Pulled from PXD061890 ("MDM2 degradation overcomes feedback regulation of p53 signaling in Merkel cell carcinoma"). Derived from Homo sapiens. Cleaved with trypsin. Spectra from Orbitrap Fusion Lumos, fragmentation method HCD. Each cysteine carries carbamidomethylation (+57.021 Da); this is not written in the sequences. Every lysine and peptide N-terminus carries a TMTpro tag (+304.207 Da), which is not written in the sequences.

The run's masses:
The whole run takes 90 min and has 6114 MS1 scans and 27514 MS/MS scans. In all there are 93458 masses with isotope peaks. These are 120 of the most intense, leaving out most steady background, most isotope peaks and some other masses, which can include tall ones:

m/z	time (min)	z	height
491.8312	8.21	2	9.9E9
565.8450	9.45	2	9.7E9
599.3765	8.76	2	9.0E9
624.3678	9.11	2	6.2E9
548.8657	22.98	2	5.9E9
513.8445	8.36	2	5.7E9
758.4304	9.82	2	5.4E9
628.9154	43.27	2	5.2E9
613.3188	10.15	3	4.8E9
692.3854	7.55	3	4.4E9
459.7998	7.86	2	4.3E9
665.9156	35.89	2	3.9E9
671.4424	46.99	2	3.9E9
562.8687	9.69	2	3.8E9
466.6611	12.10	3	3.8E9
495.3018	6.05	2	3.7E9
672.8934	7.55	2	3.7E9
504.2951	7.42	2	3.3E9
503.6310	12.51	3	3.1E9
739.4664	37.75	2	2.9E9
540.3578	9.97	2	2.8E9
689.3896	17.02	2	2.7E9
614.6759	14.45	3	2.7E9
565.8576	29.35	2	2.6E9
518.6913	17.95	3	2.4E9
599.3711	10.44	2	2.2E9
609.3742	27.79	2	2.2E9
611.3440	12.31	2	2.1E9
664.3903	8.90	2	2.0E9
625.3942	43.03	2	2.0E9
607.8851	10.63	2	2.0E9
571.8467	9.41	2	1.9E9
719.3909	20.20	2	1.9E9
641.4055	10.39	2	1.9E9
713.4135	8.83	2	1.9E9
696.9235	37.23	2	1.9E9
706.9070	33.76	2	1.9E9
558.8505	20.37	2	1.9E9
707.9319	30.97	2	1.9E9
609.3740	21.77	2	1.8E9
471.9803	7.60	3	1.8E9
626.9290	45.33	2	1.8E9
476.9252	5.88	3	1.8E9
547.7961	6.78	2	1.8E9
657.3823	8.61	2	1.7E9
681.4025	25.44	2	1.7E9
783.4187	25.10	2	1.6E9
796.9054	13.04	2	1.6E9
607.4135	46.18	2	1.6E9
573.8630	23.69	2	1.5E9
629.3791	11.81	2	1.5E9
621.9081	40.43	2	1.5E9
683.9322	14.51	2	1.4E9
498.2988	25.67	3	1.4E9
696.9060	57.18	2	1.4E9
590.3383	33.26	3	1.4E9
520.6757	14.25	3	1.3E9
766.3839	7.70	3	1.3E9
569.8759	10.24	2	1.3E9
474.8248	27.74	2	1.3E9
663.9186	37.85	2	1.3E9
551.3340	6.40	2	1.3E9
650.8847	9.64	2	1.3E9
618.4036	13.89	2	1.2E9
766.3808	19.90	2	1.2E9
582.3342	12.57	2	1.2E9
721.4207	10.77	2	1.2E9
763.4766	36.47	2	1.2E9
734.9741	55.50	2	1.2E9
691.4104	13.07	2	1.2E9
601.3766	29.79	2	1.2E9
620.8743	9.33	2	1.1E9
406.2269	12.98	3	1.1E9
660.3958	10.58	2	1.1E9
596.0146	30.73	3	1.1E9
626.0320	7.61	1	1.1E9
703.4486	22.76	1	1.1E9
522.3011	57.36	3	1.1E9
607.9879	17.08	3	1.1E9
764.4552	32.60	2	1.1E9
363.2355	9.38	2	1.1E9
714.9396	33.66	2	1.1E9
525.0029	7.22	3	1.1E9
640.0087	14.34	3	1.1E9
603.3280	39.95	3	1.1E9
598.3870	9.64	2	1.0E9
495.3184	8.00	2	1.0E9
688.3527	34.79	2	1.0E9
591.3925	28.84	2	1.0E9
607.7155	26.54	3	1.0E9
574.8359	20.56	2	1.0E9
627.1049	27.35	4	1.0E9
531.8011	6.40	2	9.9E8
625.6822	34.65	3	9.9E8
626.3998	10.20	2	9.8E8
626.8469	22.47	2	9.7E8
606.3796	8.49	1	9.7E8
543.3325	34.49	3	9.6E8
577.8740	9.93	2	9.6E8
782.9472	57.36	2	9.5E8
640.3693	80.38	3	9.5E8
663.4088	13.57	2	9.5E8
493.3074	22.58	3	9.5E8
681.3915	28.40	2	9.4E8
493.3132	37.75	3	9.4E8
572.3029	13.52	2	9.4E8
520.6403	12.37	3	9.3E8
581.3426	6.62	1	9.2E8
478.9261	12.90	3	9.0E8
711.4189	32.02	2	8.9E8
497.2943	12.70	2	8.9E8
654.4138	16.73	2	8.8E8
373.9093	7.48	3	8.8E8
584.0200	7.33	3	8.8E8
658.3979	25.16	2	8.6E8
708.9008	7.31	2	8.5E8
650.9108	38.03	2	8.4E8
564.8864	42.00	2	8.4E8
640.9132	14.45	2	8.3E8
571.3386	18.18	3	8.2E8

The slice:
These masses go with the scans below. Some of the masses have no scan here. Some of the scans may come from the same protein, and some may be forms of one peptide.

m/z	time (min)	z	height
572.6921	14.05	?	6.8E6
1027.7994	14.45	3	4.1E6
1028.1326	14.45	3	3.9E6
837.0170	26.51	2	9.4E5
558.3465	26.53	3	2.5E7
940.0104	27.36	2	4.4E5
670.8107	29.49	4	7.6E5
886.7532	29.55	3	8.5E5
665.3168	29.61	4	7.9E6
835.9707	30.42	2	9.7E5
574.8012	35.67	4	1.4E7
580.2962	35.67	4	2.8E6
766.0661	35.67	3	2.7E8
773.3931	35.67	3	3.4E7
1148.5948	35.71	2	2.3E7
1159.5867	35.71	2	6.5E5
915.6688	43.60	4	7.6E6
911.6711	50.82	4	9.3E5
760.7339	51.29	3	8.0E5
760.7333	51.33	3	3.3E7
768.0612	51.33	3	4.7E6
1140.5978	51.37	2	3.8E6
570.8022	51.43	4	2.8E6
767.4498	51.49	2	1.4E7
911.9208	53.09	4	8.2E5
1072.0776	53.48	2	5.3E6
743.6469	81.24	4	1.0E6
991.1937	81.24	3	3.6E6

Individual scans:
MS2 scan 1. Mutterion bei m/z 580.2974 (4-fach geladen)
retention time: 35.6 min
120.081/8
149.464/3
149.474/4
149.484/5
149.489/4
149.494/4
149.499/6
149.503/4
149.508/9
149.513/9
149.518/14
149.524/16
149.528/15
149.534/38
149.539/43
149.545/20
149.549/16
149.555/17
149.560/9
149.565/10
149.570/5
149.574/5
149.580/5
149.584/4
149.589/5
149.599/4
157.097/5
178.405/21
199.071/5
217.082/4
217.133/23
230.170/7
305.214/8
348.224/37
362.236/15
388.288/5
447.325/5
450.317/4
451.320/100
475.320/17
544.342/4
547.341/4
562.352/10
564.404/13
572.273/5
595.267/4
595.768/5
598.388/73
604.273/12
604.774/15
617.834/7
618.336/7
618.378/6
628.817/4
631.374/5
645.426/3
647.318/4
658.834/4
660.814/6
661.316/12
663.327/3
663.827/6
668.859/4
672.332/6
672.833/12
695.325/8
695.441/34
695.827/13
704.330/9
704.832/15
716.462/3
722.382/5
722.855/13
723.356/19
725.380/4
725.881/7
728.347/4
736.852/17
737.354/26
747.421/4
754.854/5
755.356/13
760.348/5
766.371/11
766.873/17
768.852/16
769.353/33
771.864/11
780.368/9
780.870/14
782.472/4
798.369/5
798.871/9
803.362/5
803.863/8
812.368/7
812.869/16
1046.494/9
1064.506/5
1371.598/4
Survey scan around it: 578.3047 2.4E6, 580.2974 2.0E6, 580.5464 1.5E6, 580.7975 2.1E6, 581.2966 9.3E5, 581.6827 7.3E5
Hits:
1) GISCM(ox)NTTLSESPFK with a sodium ion in place of a proton (+21.982 Da) (unlocalised) 0.90
Source protein: Inorganic pyrophosphatase (PPA1, Q15181)
Labelled peaks:
- y1+, 451.320
- y2+, 598.388
- y3++, 348.224
- y3+, 695.441
- b2+, 475.320
- b1+, 362.236
- b3+, 562.352
- whole tag, 305.214
- imm F, 120.081
- y8++ iso1, 618.336
- y8++, 617.834
- b4+, 722.382
- a2+, 447.325
- y4+, 782.472
- y10++, 725.380
- b3-H2O+, 544.342

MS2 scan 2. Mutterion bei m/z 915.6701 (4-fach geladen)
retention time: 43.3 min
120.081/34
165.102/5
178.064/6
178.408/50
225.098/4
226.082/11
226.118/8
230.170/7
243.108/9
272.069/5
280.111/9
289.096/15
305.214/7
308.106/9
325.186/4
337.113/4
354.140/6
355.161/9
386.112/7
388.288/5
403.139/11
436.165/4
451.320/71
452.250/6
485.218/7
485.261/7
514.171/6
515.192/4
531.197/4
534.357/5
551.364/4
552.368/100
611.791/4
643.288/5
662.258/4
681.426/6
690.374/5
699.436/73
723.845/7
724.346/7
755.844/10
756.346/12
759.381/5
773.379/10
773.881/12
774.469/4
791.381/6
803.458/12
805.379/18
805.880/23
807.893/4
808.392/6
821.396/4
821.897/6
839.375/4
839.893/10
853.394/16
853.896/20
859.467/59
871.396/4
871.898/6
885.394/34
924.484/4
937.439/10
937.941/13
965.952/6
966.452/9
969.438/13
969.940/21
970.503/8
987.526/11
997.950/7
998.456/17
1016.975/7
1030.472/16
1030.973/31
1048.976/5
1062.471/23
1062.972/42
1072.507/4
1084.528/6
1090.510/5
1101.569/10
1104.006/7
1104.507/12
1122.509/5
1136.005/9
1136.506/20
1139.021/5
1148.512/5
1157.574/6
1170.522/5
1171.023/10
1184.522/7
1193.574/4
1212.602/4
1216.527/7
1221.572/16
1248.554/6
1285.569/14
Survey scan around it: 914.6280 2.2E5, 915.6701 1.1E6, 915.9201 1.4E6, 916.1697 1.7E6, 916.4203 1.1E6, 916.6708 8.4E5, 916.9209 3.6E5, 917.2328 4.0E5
Hits:
1) M(ox)LM(ox)FECHPQVCPAGEFCQNQCFTK 0.99
Source protein: Histone-lysine N-methyltransferase NSD2 (NSD2, O96028)
Labelled peaks:
- y2+, 552.368
- y3+, 699.436
- y1+, 451.320
- y4+, 859.467
- b15++ iso1, 1062.972
- imm F, 120.081
- b11++, 885.394
- b15++, 1062.471
- b10++ iso1, 805.880
- b13++ iso1, 969.940
- b16++ iso1, 1136.506
- b10++, 805.379
- b7-CH4SO+, 1221.572
- int CQ, 289.096
- b7+, 1285.569
- y13-NH3++ iso1, 937.941
- b13++, 969.438
- b9++ iso1, 756.346
- int CQN, 403.139
- y5+, 987.526
- b9++, 755.844
- y6+, 1101.569
- y13-NH3++, 937.439
- int FC, 308.106
- b16++, 1136.005
- int QN, 243.108
- int FC-CO, 280.111
- int PAGE, 355.161
- int PQ, 226.118
- y5-NH3+, 970.503
- whole tag, 305.214
- b14++, 997.950
- y5-H2O++, 485.261
- int PQVC, 485.218
- b1+, 452.250
- y3-H2O+, 681.426
- b7++, 643.288
- b6+, 1148.512
- y2-H2O+, 534.357
- int PAGEFC, 662.258
- y7-NH3+, 1212.602
- b5-CH4SO+, 924.484
- int PQV, 325.186
- int CQNQ, 531.197
- int FCQ, 436.165

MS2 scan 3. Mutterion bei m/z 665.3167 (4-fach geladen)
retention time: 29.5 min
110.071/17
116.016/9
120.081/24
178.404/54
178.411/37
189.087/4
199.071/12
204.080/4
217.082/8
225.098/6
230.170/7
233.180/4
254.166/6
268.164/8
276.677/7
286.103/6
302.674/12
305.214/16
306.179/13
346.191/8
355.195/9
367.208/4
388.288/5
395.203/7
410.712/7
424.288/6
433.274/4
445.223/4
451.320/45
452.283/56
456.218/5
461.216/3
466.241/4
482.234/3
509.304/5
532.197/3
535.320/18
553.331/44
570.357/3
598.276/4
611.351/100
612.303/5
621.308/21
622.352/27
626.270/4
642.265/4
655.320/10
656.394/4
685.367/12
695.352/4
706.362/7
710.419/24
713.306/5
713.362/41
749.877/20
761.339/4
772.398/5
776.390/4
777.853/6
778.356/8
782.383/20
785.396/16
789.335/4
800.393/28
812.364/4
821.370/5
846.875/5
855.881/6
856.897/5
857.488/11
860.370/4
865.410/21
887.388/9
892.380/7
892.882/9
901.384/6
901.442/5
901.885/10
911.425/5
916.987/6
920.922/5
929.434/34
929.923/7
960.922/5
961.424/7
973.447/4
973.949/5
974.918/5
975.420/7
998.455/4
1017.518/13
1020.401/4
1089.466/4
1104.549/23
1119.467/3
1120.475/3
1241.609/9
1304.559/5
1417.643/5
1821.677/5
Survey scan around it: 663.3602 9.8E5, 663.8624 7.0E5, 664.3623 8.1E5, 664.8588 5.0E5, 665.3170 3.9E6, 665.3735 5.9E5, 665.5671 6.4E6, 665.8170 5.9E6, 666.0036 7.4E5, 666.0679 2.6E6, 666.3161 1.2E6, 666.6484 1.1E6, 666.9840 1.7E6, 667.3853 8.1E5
Hits:
1) FTCSECASGIHSCFVCK 0.99
Source protein: Histone-lysine N-methyltransferase NSD2 (NSD2, O96028)
Labelled peaks:
- y2+, 611.351
- b1+, 452.283
- y1+, 451.320
- b2+, 553.331
- b3+, 713.362
- b5+, 929.434
- b4+, 800.393
- imm F, 120.081
- y3+, 710.419
- y6+, 1104.549
- y12++, 865.410
- y7++, 621.308
- b4-H2O+, 782.383
- y10++, 749.877
- b2-H2O+, 535.320
- imm H, 110.071
- whole tag, 305.214
- y11++, 785.396
- y2++, 306.179
- y5+, 1017.518
- int SE-H2O, 199.071
- a3+, 685.367
- y4+, 857.488
- b13++ iso1, 901.885
- y7+, 1241.609
- b13-H2O++ iso1, 892.882
- b11++ iso1, 778.356
- int SE, 217.082
- int SGIH, 395.203
- b14++ iso1, 975.420
- y9++, 706.362
- b13-H2O++, 892.380
- b13++, 901.384
- b11++, 777.853
- a1+, 424.288
- int HS, 225.098
- y14++ iso1, 973.949
- y7-H2O++, 612.303
- b10+, 1417.643
- a5+, 901.442
- y12-NH3++, 856.897
- b14++, 974.918
- b5-H2O+, 911.425
- a4+, 772.398
- y13-H2O++, 920.922
- b9+, 1304.559
- b12++, 821.370
- y11-H2O++, 776.390
- b6+, 1089.466
- y14++, 973.447
- b3-H2O+, 695.352
- b12-H2O++, 812.364
- int SE-CO, 189.087
- int HSCF, 532.197

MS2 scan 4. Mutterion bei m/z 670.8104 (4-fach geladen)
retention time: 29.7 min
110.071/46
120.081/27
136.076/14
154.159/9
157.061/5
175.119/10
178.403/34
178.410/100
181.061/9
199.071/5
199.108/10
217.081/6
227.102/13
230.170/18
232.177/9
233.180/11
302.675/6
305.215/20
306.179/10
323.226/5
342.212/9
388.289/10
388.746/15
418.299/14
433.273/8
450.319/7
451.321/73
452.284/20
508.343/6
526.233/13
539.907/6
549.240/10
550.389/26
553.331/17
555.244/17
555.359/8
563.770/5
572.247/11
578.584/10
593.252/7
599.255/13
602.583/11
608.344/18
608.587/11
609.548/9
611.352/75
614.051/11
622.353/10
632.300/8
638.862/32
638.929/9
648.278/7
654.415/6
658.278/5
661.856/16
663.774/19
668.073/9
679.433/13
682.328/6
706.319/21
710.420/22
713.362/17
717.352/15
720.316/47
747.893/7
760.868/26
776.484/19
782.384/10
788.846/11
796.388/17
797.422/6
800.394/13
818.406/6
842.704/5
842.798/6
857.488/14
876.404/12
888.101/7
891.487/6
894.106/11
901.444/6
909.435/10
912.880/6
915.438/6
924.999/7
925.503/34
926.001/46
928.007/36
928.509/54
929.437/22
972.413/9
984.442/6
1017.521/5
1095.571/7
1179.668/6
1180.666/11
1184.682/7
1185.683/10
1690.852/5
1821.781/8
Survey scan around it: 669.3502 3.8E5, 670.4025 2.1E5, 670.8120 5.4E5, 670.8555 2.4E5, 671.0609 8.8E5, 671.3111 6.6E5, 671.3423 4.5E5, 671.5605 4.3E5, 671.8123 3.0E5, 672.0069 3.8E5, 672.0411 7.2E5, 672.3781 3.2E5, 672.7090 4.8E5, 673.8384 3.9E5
Hits: unknown

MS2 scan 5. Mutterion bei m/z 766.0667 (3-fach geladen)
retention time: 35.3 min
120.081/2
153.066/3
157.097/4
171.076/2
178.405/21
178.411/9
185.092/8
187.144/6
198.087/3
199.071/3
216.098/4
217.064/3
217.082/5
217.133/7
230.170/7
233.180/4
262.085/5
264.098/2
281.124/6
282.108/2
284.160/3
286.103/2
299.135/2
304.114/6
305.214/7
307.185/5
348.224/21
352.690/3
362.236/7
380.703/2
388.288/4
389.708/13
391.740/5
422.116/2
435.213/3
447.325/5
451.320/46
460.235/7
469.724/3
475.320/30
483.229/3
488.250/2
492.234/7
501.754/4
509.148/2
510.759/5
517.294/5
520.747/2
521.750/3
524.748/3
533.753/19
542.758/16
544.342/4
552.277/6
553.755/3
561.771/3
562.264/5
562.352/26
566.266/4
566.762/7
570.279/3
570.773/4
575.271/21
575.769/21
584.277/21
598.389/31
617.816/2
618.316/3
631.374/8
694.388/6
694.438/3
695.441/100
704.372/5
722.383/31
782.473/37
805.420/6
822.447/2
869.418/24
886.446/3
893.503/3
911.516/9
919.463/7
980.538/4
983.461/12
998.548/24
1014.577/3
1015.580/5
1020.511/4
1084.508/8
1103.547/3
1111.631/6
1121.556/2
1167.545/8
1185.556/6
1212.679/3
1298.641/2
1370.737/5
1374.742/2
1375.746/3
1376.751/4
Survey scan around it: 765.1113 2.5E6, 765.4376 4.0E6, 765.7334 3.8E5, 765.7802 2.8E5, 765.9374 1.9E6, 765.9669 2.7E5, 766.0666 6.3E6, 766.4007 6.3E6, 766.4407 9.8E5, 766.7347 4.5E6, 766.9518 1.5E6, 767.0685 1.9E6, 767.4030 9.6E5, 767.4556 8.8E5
Against scan 1, the neutral mass is about 21.98 Da lighter. The peaks in common include scan 1's b2+, b3+, b4+, y1+, y2+, y3+, y3++ and y4+.
Hits:
1) GISCM(ox)NTTLSESPFK 0.99
Source protein: Inorganic pyrophosphatase (PPA1, Q15181)
Labelled peaks:
- y3+, 695.441
- y1+, 451.320
- y4+, 782.473
- y2+, 598.389
- b4+, 722.383
- b2+, 475.320
- b3+, 562.352
- b5+, 869.418
- y6+, 998.548
- y3++, 348.224
- b6+, 983.461
- y5+, 911.516
- b7+, 1084.508
- b8-H2O+, 1167.545
- int SP, 185.092
- b1+, 362.236
- whole tag, 305.214
- b6-CH4SO+, 919.463
- b8+, 1185.556
- y7+, 1111.631
- b5-CH4SO+, 805.420
- int SES, 304.114
- a4+, 694.388
- int SE, 217.082
- int M(ox)N, 262.085
- a2+, 447.325
- b4-H2O+, 704.372
- y4++, 391.740
- b3-H2O+, 544.342
- int NT, 216.098
- int SP-CO, 157.097
- y6-H2O+, 980.538
- b7-CH4SO+, 1020.511
- int SE-H2O, 199.071
- int NT-H2O, 198.087
- y8+, 1212.679
- y5-H2O+, 893.503
- imm F, 120.081
- int SCM(ox)N, 509.148
- int CM(ox)N, 422.116
- b9+, 1298.641
- b8-CH4SO+, 1121.556
- int SES-H2O, 286.103

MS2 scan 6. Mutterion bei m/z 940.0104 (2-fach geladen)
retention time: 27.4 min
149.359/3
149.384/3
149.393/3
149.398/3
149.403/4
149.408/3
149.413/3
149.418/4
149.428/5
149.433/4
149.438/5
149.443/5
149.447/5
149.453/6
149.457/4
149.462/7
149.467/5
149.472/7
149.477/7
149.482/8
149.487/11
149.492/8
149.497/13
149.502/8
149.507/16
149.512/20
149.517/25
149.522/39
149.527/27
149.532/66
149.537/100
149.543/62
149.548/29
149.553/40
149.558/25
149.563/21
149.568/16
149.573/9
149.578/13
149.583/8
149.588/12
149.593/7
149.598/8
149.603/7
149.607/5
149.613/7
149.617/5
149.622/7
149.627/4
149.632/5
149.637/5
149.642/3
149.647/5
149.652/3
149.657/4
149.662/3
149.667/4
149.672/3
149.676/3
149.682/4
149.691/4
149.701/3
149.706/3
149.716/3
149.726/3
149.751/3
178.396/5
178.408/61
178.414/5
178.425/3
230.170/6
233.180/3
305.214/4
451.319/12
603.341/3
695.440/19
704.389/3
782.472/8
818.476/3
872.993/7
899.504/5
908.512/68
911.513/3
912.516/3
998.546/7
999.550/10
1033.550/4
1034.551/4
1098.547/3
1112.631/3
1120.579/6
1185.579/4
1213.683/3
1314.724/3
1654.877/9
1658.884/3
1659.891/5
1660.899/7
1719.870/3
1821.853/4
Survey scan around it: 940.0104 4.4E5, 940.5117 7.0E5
Hits:
1) M(ox)NTTLSESPFK 0.45
Source protein: Inorganic pyrophosphatase (PPA1, Q15181), if the peptide is right
Labelled peaks:
- y3+, 695.440
- y1+, 451.319
- y4+, 782.472
- y6+, 998.546
- b8-CH4SO+, 1120.579
- b7-CH4SO+ iso1, 1034.551
- whole tag, 305.214
- b7-CH4SO+, 1033.550
- b4-CH4SO+, 704.389
- y5+ iso1, 912.516
- b3-CH4SO+, 603.341
- y5+, 911.513

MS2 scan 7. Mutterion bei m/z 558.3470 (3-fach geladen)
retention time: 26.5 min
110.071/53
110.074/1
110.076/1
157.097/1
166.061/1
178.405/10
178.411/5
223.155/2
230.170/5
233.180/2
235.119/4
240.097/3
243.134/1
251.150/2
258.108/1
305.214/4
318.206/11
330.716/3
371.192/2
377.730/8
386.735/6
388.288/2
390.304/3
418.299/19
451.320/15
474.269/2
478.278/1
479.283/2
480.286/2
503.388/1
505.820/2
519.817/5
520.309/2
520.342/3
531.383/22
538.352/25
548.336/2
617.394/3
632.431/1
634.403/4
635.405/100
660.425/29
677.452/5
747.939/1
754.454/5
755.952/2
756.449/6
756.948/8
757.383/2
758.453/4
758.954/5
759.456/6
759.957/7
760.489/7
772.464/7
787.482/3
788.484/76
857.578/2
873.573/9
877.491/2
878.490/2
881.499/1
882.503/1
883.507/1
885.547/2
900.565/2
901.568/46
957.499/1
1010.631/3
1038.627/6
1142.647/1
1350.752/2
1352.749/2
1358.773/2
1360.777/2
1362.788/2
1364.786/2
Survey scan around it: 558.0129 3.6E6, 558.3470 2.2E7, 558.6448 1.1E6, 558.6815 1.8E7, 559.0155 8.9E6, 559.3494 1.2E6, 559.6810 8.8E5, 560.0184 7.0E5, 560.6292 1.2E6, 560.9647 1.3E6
Hits:
1) LIEQIHPSK 0.99
Source protein: Serine/threonine-protein phosphatase 6 regulatory subunit 1 (PPP6R1, Q9UPN7)
Labelled peaks:
- y3+, 635.405
- b4+, 788.484
- imm H, 110.071
- b5+, 901.568
- b3+, 660.425
- y2+, 538.352
- b2+, 531.383
- b1+, 418.299
- y1+, 451.320
- y3++, 318.206
- a5+, 873.573
- y4-H2O++, 377.730
- a4+, 760.489
- y4+, 772.464
- b6+, 1038.627
- y4++, 386.735
- b6++, 519.817
- y4-H2O+, 754.454
- int HP, 235.119
- whole tag, 305.214
- a1+, 390.304
- y3-H2O+, 617.394
- y2-H2O+, 520.342
- int EQ-H2O, 240.097
- a6+, 1010.631
- int IEQ, 371.192
- int IH-CO, 223.155
- y5+, 885.547
- int IH, 251.150
- a3+, 632.431
- int EQ, 258.108
- a2+, 503.388
- y7+, 1142.647
- int IE, 243.134

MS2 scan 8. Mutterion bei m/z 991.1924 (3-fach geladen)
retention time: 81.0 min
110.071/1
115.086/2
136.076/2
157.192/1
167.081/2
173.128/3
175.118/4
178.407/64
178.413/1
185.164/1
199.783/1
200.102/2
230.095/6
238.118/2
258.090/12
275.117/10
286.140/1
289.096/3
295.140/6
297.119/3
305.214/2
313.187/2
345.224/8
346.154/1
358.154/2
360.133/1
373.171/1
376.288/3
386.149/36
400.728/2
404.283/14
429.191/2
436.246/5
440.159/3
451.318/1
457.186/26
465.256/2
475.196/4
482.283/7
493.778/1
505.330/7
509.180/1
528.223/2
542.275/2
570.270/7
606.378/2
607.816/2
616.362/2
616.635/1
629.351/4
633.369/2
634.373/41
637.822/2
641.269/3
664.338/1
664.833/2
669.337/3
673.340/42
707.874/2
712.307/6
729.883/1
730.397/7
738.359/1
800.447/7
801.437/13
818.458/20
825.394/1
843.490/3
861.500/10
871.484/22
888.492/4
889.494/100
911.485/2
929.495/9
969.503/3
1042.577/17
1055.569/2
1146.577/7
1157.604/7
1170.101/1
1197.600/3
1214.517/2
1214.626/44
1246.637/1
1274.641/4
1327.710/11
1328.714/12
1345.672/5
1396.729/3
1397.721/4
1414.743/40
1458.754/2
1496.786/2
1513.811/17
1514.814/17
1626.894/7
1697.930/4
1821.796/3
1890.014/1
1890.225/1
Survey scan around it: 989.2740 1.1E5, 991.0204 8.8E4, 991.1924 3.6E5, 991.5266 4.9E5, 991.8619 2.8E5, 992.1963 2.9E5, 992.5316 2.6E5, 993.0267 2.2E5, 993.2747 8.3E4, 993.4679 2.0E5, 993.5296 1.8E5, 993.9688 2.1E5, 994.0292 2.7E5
Hits:
1) VTEPSAPCQALVSIGDLQATFHGIR 0.99
Source protein: Serine/threonine-protein phosphatase 6 regulatory subunit 1 (PPP6R1, Q9UPN7)
Labelled peaks:
- b6+, 889.494
- y11+, 1214.626
- b3+, 634.373
- y13+, 1414.743
- int PCQ, 386.149
- int APCQ, 457.186
- b6-H2O+, 871.484
- b5+, 818.458
- y9+, 1042.577
- y14+ iso1, 1514.814
- y14+, 1513.811
- b1+, 404.283
- y7+, 801.437
- int PC, 258.090
- y12+ iso1, 1328.714
- y12+, 1327.710
- a6+, 861.500
- y8+, 929.495
- y3+, 345.224
- y15+, 1626.894
- b5-H2O+, 800.447
- y10+, 1157.604
- b8+, 1146.577
- y4+, 482.283
- b2+, 505.330
- y6+, 730.397
- int PCQAL, 570.270
- int PC-CO, 230.095
- b10+, 1345.672
- y5+, 629.351
- b9+, 1274.641
- y1+, 175.118
- y13-NH3+, 1397.721
- y16+, 1697.930
- int CQ, 289.096
- y13-H2O+, 1396.729
- int PCQALV, 669.337
- a1+, 376.288
- int PSAPCQ, 641.269
- y11-NH3+, 1197.600
- b11+, 1458.754
- a3+, 606.378
- b3-H2O+, 616.362
- y14-NH3+, 1496.786
- whole tag, 305.214
- y13++, 707.874
- int QAL, 313.187
- y8-H2O+, 911.485
- y11++, 607.816
- int QA, 200.102
- int IGD, 286.140
- int SIGD, 373.171
- a9+, 1246.637
- imm H, 110.071
- int CQA, 360.133

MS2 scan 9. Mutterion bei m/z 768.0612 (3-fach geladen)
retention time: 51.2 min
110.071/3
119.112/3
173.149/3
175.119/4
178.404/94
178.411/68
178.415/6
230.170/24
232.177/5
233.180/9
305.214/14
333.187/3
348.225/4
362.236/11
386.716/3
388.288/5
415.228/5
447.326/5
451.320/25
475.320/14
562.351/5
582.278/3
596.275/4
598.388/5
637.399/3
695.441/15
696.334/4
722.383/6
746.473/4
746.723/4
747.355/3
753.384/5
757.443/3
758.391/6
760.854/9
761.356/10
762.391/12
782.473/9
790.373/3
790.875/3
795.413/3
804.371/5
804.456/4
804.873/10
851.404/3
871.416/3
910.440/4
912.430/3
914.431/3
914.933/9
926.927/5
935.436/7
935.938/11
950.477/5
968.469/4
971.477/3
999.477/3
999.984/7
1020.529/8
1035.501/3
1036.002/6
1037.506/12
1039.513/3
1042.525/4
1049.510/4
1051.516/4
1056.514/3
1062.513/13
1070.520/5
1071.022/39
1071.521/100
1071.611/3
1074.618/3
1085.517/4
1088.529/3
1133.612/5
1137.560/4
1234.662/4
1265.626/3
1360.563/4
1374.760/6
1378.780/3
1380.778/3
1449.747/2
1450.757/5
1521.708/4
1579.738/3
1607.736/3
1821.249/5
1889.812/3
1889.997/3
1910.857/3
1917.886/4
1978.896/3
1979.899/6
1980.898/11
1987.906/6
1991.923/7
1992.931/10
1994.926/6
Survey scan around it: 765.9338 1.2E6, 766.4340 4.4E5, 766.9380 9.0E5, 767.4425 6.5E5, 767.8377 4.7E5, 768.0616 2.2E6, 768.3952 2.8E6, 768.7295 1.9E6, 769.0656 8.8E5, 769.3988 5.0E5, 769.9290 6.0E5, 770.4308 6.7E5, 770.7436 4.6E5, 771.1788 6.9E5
Compared with scan 1, the neutral mass is about 16.00 Da lighter. The peaks in common include scan 1's b2+, b3+, b4+, y1+, y2+, y3+, y3++ and y4+.
Hits:
1) GISCMNTTLSESPFK, carrying a sodium ion in place of a proton (+21.982 Da) at an undetermined site 0.90
Source protein: Inorganic pyrophosphatase (PPA1, Q15181)
Labelled peaks:
- y1+, 451.320
- y3+, 695.441
- b2+, 475.320
- whole tag, 305.214
- parent-NH3+++, 762.391
- b1+, 362.236
- y4+, 782.473
- y6+, 1020.529
- b4+, 722.383
- b3+, 562.351
- a2+, 447.326
- y2+, 598.388
- y7+, 1133.612
- y3++, 348.225
- y8+, 1234.662
- a12+, 1579.738
- b12+, 1607.736
- y13++, 914.431
- b9-NH3+, 1265.626
- y10+, 1449.747

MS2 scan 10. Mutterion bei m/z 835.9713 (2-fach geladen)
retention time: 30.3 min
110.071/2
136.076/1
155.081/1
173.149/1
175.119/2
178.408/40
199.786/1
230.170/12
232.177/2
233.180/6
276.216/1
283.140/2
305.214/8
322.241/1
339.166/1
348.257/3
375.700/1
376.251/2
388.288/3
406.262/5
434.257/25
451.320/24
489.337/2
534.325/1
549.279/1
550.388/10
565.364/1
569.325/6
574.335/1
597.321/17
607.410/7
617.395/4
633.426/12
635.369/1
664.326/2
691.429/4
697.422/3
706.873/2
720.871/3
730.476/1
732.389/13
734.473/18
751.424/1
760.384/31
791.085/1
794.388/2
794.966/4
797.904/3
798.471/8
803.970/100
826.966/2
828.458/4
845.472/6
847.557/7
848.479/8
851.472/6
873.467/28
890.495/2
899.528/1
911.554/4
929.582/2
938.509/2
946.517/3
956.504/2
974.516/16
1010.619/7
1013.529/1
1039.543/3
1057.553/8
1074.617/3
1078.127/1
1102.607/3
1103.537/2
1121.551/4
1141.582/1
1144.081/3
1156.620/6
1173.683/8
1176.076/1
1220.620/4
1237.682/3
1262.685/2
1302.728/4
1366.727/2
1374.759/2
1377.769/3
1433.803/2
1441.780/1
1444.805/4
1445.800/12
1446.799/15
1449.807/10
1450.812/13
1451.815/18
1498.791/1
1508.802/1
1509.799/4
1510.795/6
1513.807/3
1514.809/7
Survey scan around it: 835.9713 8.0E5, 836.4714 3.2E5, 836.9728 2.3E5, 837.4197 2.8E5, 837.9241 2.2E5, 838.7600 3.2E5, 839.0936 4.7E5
Hits:
1) EYYITM(ox)VK 0.99
Source protein: Inactive dipeptidyl peptidase 10 (DPP10, Q8N608) (or a close relative)
Labelled peaks:
- parent-CH4SO++, 803.970
- b3+, 760.384
- b4+, 873.467
- b1+, 434.257
- y1+, 451.320
- y4-CH4SO+, 734.473
- b2+, 597.321
- b5+, 974.516
- a3+, 732.389
- y3-CH4SO+, 633.426
- y2+, 550.388
- y4+, 798.471
- b6-CH4SO+, 1057.553
- whole tag, 305.214
- y7-CH4SO+, 1173.683
- y6-CH4SO+, 1010.619
- y5-CH4SO+, 847.557
- a2+, 569.325
- b7-CH4SO+, 1156.620
- a4+, 845.472
- a1+, 406.262
- b7+, 1220.620
- b6+, 1121.551
- y5+, 911.554
- a5+, 946.517
- y3+, 697.422
- y7+, 1237.682
- y6+, 1074.617
- b5-H2O+, 956.504
- b6-H2O+, 1103.537
- parent-H2O++, 826.966
- imm Y, 136.076

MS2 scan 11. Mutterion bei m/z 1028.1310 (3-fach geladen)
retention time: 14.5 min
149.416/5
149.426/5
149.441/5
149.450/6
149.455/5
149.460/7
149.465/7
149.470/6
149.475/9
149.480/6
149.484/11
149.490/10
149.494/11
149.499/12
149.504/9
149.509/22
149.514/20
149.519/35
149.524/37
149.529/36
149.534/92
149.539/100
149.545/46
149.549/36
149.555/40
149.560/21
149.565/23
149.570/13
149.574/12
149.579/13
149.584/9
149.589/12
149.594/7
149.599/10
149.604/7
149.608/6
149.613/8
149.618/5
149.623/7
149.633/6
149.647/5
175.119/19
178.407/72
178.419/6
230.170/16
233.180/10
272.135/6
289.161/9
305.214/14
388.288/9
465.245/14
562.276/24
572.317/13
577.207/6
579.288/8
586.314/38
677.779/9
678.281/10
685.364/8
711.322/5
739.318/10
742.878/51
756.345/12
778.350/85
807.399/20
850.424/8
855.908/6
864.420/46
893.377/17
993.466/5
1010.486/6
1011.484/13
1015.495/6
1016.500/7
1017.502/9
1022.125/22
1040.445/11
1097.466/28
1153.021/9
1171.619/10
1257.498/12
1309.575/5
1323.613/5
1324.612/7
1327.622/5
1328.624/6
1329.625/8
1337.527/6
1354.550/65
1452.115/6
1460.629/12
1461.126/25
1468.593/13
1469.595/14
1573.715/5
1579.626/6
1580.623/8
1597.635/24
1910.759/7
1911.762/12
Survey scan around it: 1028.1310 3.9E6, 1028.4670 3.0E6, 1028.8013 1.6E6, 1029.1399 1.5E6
Hits:
1) CNCKPTDENPCGFDSECLNR picked at isotope +1 0.99
Source protein: Histone-lysine N-methyltransferase NSD2 (NSD2, O96028)
Labelled peaks:
- y6+, 778.350
- y11+, 1354.550
- b7++, 742.878
- b9++, 864.420
- b4++, 586.314
- y9+, 1097.466
- y4+, 562.276
- y13+, 1597.635
- parent-NH3+++, 1022.125
- b8++, 807.399
- y1+, 175.119
- y7+, 893.377
- b1+, 465.245
- y12+ iso1, 1469.595
- whole tag, 305.214
- y12+, 1468.593
- y16+ iso1, 1911.762
- y10+, 1257.498
- y8+, 1040.445
- b4+, 1171.619
- b3+, 739.318
- y11++ iso1, 678.281
- y11++, 677.779
- y2+, 289.161
- b2+, 579.288
- y13-H2O+ iso1, 1580.623
- b6++, 685.364
- y16+, 1910.759
- int PCGFD, 577.207
- b9-NH3++, 855.908
- y11-NH3+, 1337.527
- y2-NH3+, 272.135
- y13-H2O+, 1579.626
- a3+, 711.322

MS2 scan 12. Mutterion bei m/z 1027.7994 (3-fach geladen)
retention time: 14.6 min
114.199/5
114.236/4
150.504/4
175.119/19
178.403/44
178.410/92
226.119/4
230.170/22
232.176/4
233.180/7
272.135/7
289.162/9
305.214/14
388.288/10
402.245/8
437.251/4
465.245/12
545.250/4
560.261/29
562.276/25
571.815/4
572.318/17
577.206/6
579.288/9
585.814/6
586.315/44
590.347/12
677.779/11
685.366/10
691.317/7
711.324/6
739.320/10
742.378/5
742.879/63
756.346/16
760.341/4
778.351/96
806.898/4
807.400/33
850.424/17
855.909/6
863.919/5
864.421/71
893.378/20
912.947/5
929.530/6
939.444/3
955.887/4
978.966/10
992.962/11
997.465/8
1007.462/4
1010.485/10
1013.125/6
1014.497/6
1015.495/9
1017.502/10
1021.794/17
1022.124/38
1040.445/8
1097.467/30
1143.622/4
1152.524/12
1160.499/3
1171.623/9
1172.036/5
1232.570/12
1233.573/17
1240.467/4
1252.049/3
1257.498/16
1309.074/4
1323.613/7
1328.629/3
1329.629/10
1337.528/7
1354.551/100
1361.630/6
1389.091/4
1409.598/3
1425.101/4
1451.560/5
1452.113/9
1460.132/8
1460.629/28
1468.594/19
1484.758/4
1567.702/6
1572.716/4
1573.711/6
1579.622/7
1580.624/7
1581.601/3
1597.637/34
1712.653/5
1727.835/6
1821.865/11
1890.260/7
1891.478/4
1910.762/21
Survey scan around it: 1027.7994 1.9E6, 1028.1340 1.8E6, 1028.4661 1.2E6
Hits:
1) CNCKPTDENPCGFDSECLNR 0.99
Source protein: Histone-lysine N-methyltransferase NSD2 (NSD2, O96028)
Labelled peaks:
- y11+, 1354.551
- y6+, 778.351
- b9++, 864.421
- b7++, 742.879
- b4++, 586.315
- parent-NH3+++, 1022.124
- y13+, 1597.637
- b8++, 807.400
- y9+, 1097.467
- y4+, 562.276
- y16+, 1910.762
- y7+, 893.378
- y12+, 1468.594
- y1+, 175.119
- parent-H2O+++, 1021.794
- y10+, 1257.498
- whole tag, 305.214
- b14++, 1152.524
- b1+, 465.245
- y11++, 677.779
- b11++, 992.962
- b3+, 739.320
- b6++, 685.366
- b2+, 579.288
- y2+, 289.162
- b4+, 1171.623
- y3+, 402.245
- y8+, 1040.445
- y13-NH3+, 1580.624
- y2-NH3+, 272.135
- y11-NH3+, 1337.528
- y13-H2O+, 1579.622
- y5+, 691.317
- b9+, 1727.835
- int PCGFD, 577.206
- b9-NH3++, 855.909
- a3+, 711.324
- y17++, 1172.036
- y12-NH3+, 1451.560
- y14+, 1712.653
- b10++, 912.947
- a4+, 1143.622
- y10-NH3+, 1240.467
- y4-NH3+, 545.250
- a1+, 437.251
- y19++, 1309.074
- b7+, 1484.758
- y16++, 955.887
- y6-H2O+, 760.341
- y18++, 1252.049

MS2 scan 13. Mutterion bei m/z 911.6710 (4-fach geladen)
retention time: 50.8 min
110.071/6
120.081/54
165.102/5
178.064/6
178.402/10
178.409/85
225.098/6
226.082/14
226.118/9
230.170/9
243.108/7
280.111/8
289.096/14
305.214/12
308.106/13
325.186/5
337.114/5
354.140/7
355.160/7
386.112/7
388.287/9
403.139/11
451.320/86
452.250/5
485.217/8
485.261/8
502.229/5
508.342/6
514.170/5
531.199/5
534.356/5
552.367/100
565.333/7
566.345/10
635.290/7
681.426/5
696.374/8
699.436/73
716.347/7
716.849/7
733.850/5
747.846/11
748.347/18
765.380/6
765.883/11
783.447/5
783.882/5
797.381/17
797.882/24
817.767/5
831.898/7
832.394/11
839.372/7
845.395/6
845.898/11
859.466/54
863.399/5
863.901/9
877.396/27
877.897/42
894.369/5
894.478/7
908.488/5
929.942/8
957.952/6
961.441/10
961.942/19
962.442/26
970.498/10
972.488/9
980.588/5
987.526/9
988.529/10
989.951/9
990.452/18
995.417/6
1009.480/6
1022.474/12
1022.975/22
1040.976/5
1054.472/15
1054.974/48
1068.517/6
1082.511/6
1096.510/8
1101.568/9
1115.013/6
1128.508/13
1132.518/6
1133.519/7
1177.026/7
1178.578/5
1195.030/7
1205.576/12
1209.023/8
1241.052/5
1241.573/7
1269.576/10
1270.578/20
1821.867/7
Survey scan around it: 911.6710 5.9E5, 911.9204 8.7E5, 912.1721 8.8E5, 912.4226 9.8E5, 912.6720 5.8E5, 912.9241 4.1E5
Relative to scan 2, the neutral mass is about 16.00 Da lighter. Recurring here: that scan's b1+, y1+, y2+, y3+, y4+, y5+ and y6+. Moved by the same mass, divided by the ion's charge: that scan's b6+ to 1132.518, b7+ to 1269.576, b7++ to 635.290, b9++ to 747.846, b10++ to 797.381.
Hits:
1) M(ox)LMFECHPQVCPAGEFCQNQCFTK 0.98
Source protein: Histone-lysine N-methyltransferase NSD2 (NSD2, O96028)
Labelled peaks:
- y2+, 552.367
- y1+, 451.320
- y3+, 699.436
- y4+, 859.466
- imm F, 120.081
- b11++ iso1, 877.897
- b11++, 877.396
- b13++ iso2, 962.442
- b10++ iso1, 797.882
- b13++ iso1, 961.942
- b9++ iso1, 748.347
- b14++ iso1, 990.452
- b10++, 797.381
- b15++, 1054.472
- int CQ, 289.096
- int FC, 308.106
- whole tag, 305.214
- b7-CH4SO+, 1205.576
- b9++, 747.846
- int CQN, 403.139
- y5+ iso1, 988.529
- y5-NH3+, 970.498
- b7+, 1269.576
- b13++, 961.441
- b5+, 972.488
- y6+, 1101.568
- int PQ, 226.118
- y5+, 987.526
- b14++, 989.951
- int PQVC, 485.217
- b3+, 696.374
- int FC-CO, 280.111
- y5-H2O++, 485.261
- int PAGE, 355.160
- a7+, 1241.573
- b2+, 565.333
- int QN, 243.108
- b6+ iso1, 1133.519
- b7++, 635.290
- b6-CH4SO+, 1068.517
- b6+, 1132.518
- imm H, 110.071
- b1+, 452.250
- int CQNQ, 531.199
- int PQV, 325.186
- y3-H2O+, 681.426
- b5-CH4SO+, 908.488
- y2-H2O+, 534.356
- int PAGEF, 502.229

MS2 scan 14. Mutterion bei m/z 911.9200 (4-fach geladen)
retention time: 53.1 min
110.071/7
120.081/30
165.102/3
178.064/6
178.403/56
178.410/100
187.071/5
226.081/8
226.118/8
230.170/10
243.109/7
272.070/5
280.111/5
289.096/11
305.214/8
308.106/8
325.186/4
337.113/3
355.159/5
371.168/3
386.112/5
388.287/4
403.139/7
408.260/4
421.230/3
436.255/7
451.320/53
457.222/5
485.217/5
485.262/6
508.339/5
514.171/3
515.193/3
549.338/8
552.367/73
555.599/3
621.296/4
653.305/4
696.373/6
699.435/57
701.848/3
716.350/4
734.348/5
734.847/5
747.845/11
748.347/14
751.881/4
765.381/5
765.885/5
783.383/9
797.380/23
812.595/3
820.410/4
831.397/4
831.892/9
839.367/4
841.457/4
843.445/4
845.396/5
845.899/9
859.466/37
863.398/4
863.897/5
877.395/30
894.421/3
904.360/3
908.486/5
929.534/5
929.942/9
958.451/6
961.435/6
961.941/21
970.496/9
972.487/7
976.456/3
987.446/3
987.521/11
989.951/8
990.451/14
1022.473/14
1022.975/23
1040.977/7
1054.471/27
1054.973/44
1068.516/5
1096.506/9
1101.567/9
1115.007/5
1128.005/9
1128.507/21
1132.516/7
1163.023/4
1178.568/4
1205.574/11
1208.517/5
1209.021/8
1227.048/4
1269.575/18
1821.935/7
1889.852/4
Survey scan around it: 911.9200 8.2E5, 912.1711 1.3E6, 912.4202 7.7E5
Hits:
1) MLM(ox)FECHPQVCPAGEFCQNQCFTK picked at isotope +1 0.98
Source protein: Histone-lysine N-methyltransferase NSD2 (NSD2, O96028)
Labelled peaks:
- y2+, 552.367
- y3+, 699.435
- y1+, 451.320
- b15++ iso1, 1054.973
- y4+, 859.466
- b11++, 877.395
- imm F, 120.081
- b15++, 1054.471
- b10++, 797.380
- b16++ iso1, 1128.507
- b13++ iso1, 961.941
- b7+, 1269.575
- b14++ iso1, 990.451
- b9++ iso1, 748.347
- y5+, 987.521
- b7-CH4SO+, 1205.574
- b9++, 747.845
- int CQ, 289.096
- y5-NH3+, 970.496
- y6+, 1101.567
- b16++, 1128.005
- b14++, 989.951
- b2+, 549.338
- whole tag, 305.214
- int PQ, 226.118
- int FC, 308.106
- int QN, 243.109
- int CQN, 403.139
- imm H, 110.071
- b1+, 436.255
- b5+, 972.487
- b6+, 1132.516
- b3+, 696.373
- y5-H2O++, 485.262
- b13++, 961.435
- b5-CH4SO+, 908.486
- b6-CH4SO+, 1068.516
- int GE, 187.071
- int FC-CO, 280.111
- int PAGE, 355.159
- int PQVC, 485.217
- y4-H2O+, 841.457
- int PQVCPA, 653.305
- a1+, 408.260
- b4+, 843.445
- int PQV, 325.186
- y4-H2O++, 421.230
- int QNQ, 371.168

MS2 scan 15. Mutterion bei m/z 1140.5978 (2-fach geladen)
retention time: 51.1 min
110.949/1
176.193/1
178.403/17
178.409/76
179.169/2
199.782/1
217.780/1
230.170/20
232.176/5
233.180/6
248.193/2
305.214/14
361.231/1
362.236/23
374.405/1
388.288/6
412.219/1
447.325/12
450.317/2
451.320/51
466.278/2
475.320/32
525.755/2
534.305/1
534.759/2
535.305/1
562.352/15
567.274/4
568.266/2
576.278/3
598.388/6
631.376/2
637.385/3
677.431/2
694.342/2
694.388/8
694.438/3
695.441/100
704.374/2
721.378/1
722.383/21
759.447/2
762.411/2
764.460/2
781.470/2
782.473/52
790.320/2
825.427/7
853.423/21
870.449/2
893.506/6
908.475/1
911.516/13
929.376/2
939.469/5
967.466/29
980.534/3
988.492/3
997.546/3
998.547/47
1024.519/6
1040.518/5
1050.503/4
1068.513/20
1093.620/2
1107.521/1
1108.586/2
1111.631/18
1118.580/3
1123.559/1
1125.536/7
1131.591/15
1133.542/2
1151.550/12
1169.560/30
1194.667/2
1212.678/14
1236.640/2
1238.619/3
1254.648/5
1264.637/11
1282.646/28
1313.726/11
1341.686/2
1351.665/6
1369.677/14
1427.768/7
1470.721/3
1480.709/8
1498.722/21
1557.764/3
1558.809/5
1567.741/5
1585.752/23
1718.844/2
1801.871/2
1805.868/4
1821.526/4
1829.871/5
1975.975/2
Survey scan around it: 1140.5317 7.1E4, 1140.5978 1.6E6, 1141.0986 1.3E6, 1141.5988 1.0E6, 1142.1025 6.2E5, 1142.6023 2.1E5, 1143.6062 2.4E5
Against scan 5, this peptide measures about 16.00 Da lighter. The peaks in common include scan 5's y1+, y2+, y3+, y4+, y5+, y6+, y7+ and y8+. Shifted by that mass: that scan's b5+ to 853.423, b6+ to 967.466, b7+ to 1068.513, b8+ to 1169.560, b9+ to 1282.646.
Hits:
1) GISCMNTTLSESPFK 0.99
Source protein: Inorganic pyrophosphatase (PPA1, Q15181)
Labelled peaks:
- y3+, 695.441
- y4+, 782.473
- y1+, 451.320
- y6+, 998.547
- b2+, 475.320
- b8+, 1169.560
- b6+, 967.466
- b9+, 1282.646
- b1+, 362.236
- b12+, 1585.752
- b11+, 1498.722
- b4+, 722.383
- b5+, 853.423
- b7+, 1068.513
- y7+, 1111.631
- b3+, 562.352
- parent-H2O++, 1131.591
- b10+, 1369.677
- y8+, 1212.678
- whole tag, 305.214
- y5+, 911.516
- a2+, 447.325
- b8-H2O+, 1151.550
- b9-H2O+, 1264.637
- y9+, 1313.726
- b11-H2O+, 1480.709
- a4+, 694.388
- y10+, 1427.768
- a5+, 825.427
- y2+, 598.388
- y5-H2O+, 893.506
- b10-H2O+, 1351.665
- a9+, 1254.648
- y11+, 1558.809
- a6+, 939.469
- a7+, 1040.518
- b12-H2O+, 1567.741
- b14+, 1829.871
- b7-H2O+, 1050.503
- y13+, 1805.868
- a11+, 1470.721
- a12+, 1557.764
- y6-H2O+, 980.534
- y4-H2O+, 764.460
- y12+, 1718.844
- b4-H2O+, 704.374
- y7-H2O+, 1093.620
- a14+, 1801.871
- y8-H2O+, 1194.667
- a10+, 1341.686
- y3-H2O+, 677.431

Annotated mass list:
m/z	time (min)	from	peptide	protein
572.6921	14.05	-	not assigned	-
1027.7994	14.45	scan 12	CNCKPTDENPCGFDSECLNR	NSD2
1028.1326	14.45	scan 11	CNCKPTDENPCGFDSECLNR picked at isotope +1	NSD2
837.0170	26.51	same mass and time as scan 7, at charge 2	LIEQIHPSK	PPP6R1
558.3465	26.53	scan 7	LIEQIHPSK	PPP6R1
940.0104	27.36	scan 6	M(ox)NTTLSESPFK (only a guess)	PPA1, if the peptide is right
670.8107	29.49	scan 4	not assigned	-
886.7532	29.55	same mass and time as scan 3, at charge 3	FTCSECASGIHSCFVCK	NSD2
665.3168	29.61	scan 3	FTCSECASGIHSCFVCK	NSD2
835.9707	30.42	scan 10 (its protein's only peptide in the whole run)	EYYITM(ox)VK	DPP10 (or a close relative) (rests on one peptide)
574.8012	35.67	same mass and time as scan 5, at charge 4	GISCM(ox)NTTLSESPFK	PPA1
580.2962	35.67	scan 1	GISCM(ox)NTTLSESPFK and a sodium ion in place of a proton (+21.982 Da), position not fixed by the fragments	PPA1
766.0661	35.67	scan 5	GISCM(ox)NTTLSESPFK	PPA1
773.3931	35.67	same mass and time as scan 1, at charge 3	GISCM(ox)NTTLSESPFK + a sodium ion in place of a proton (+21.982 Da) (site open)	PPA1
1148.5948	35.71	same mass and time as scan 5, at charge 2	GISCM(ox)NTTLSESPFK	PPA1
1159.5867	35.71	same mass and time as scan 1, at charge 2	GISCM(ox)NTTLSESPFK + a sodium ion in place of a proton (+21.982 Da) (site open)	PPA1
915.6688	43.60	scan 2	M(ox)LM(ox)FECHPQVCPAGEFCQNQCFTK	NSD2
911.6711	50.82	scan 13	M(ox)LMFECHPQVCPAGEFCQNQCFTK	NSD2
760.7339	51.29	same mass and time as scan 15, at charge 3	GISCMNTTLSESPFK	PPA1
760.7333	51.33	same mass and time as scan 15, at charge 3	GISCMNTTLSESPFK	PPA1
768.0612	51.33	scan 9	GISCMNTTLSESPFK with a sodium ion in place of a proton (+21.982 Da); the site is not settled	PPA1
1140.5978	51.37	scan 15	GISCMNTTLSESPFK	PPA1
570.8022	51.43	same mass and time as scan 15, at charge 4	GISCMNTTLSESPFK	PPA1
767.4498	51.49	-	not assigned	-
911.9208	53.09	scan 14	MLM(ox)FECHPQVCPAGEFCQNQCFTK picked at isotope +1	NSD2
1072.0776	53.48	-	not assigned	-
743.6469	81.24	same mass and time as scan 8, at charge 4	VTEPSAPCQALVSIGDLQATFHGIR	PPP6R1
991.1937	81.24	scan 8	VTEPSAPCQALVSIGDLQATFHGIR	PPP6R1

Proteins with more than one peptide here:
- Scans 2, 3, 11, 12, 13 and 14: 3 peptides of Histone-lysine N-methyltransferase NSD2 (NSD2, O96028). These scans cover residues 705-721 and 1016-1059 of its 1365 residues.
- Scans 7 and 8: 2 peptides of Serine/threonine-protein phosphatase 6 regulatory subunit 1 (PPP6R1, Q9UPN7). These scans cover residues 195-203 and 788-812 of its 881 residues.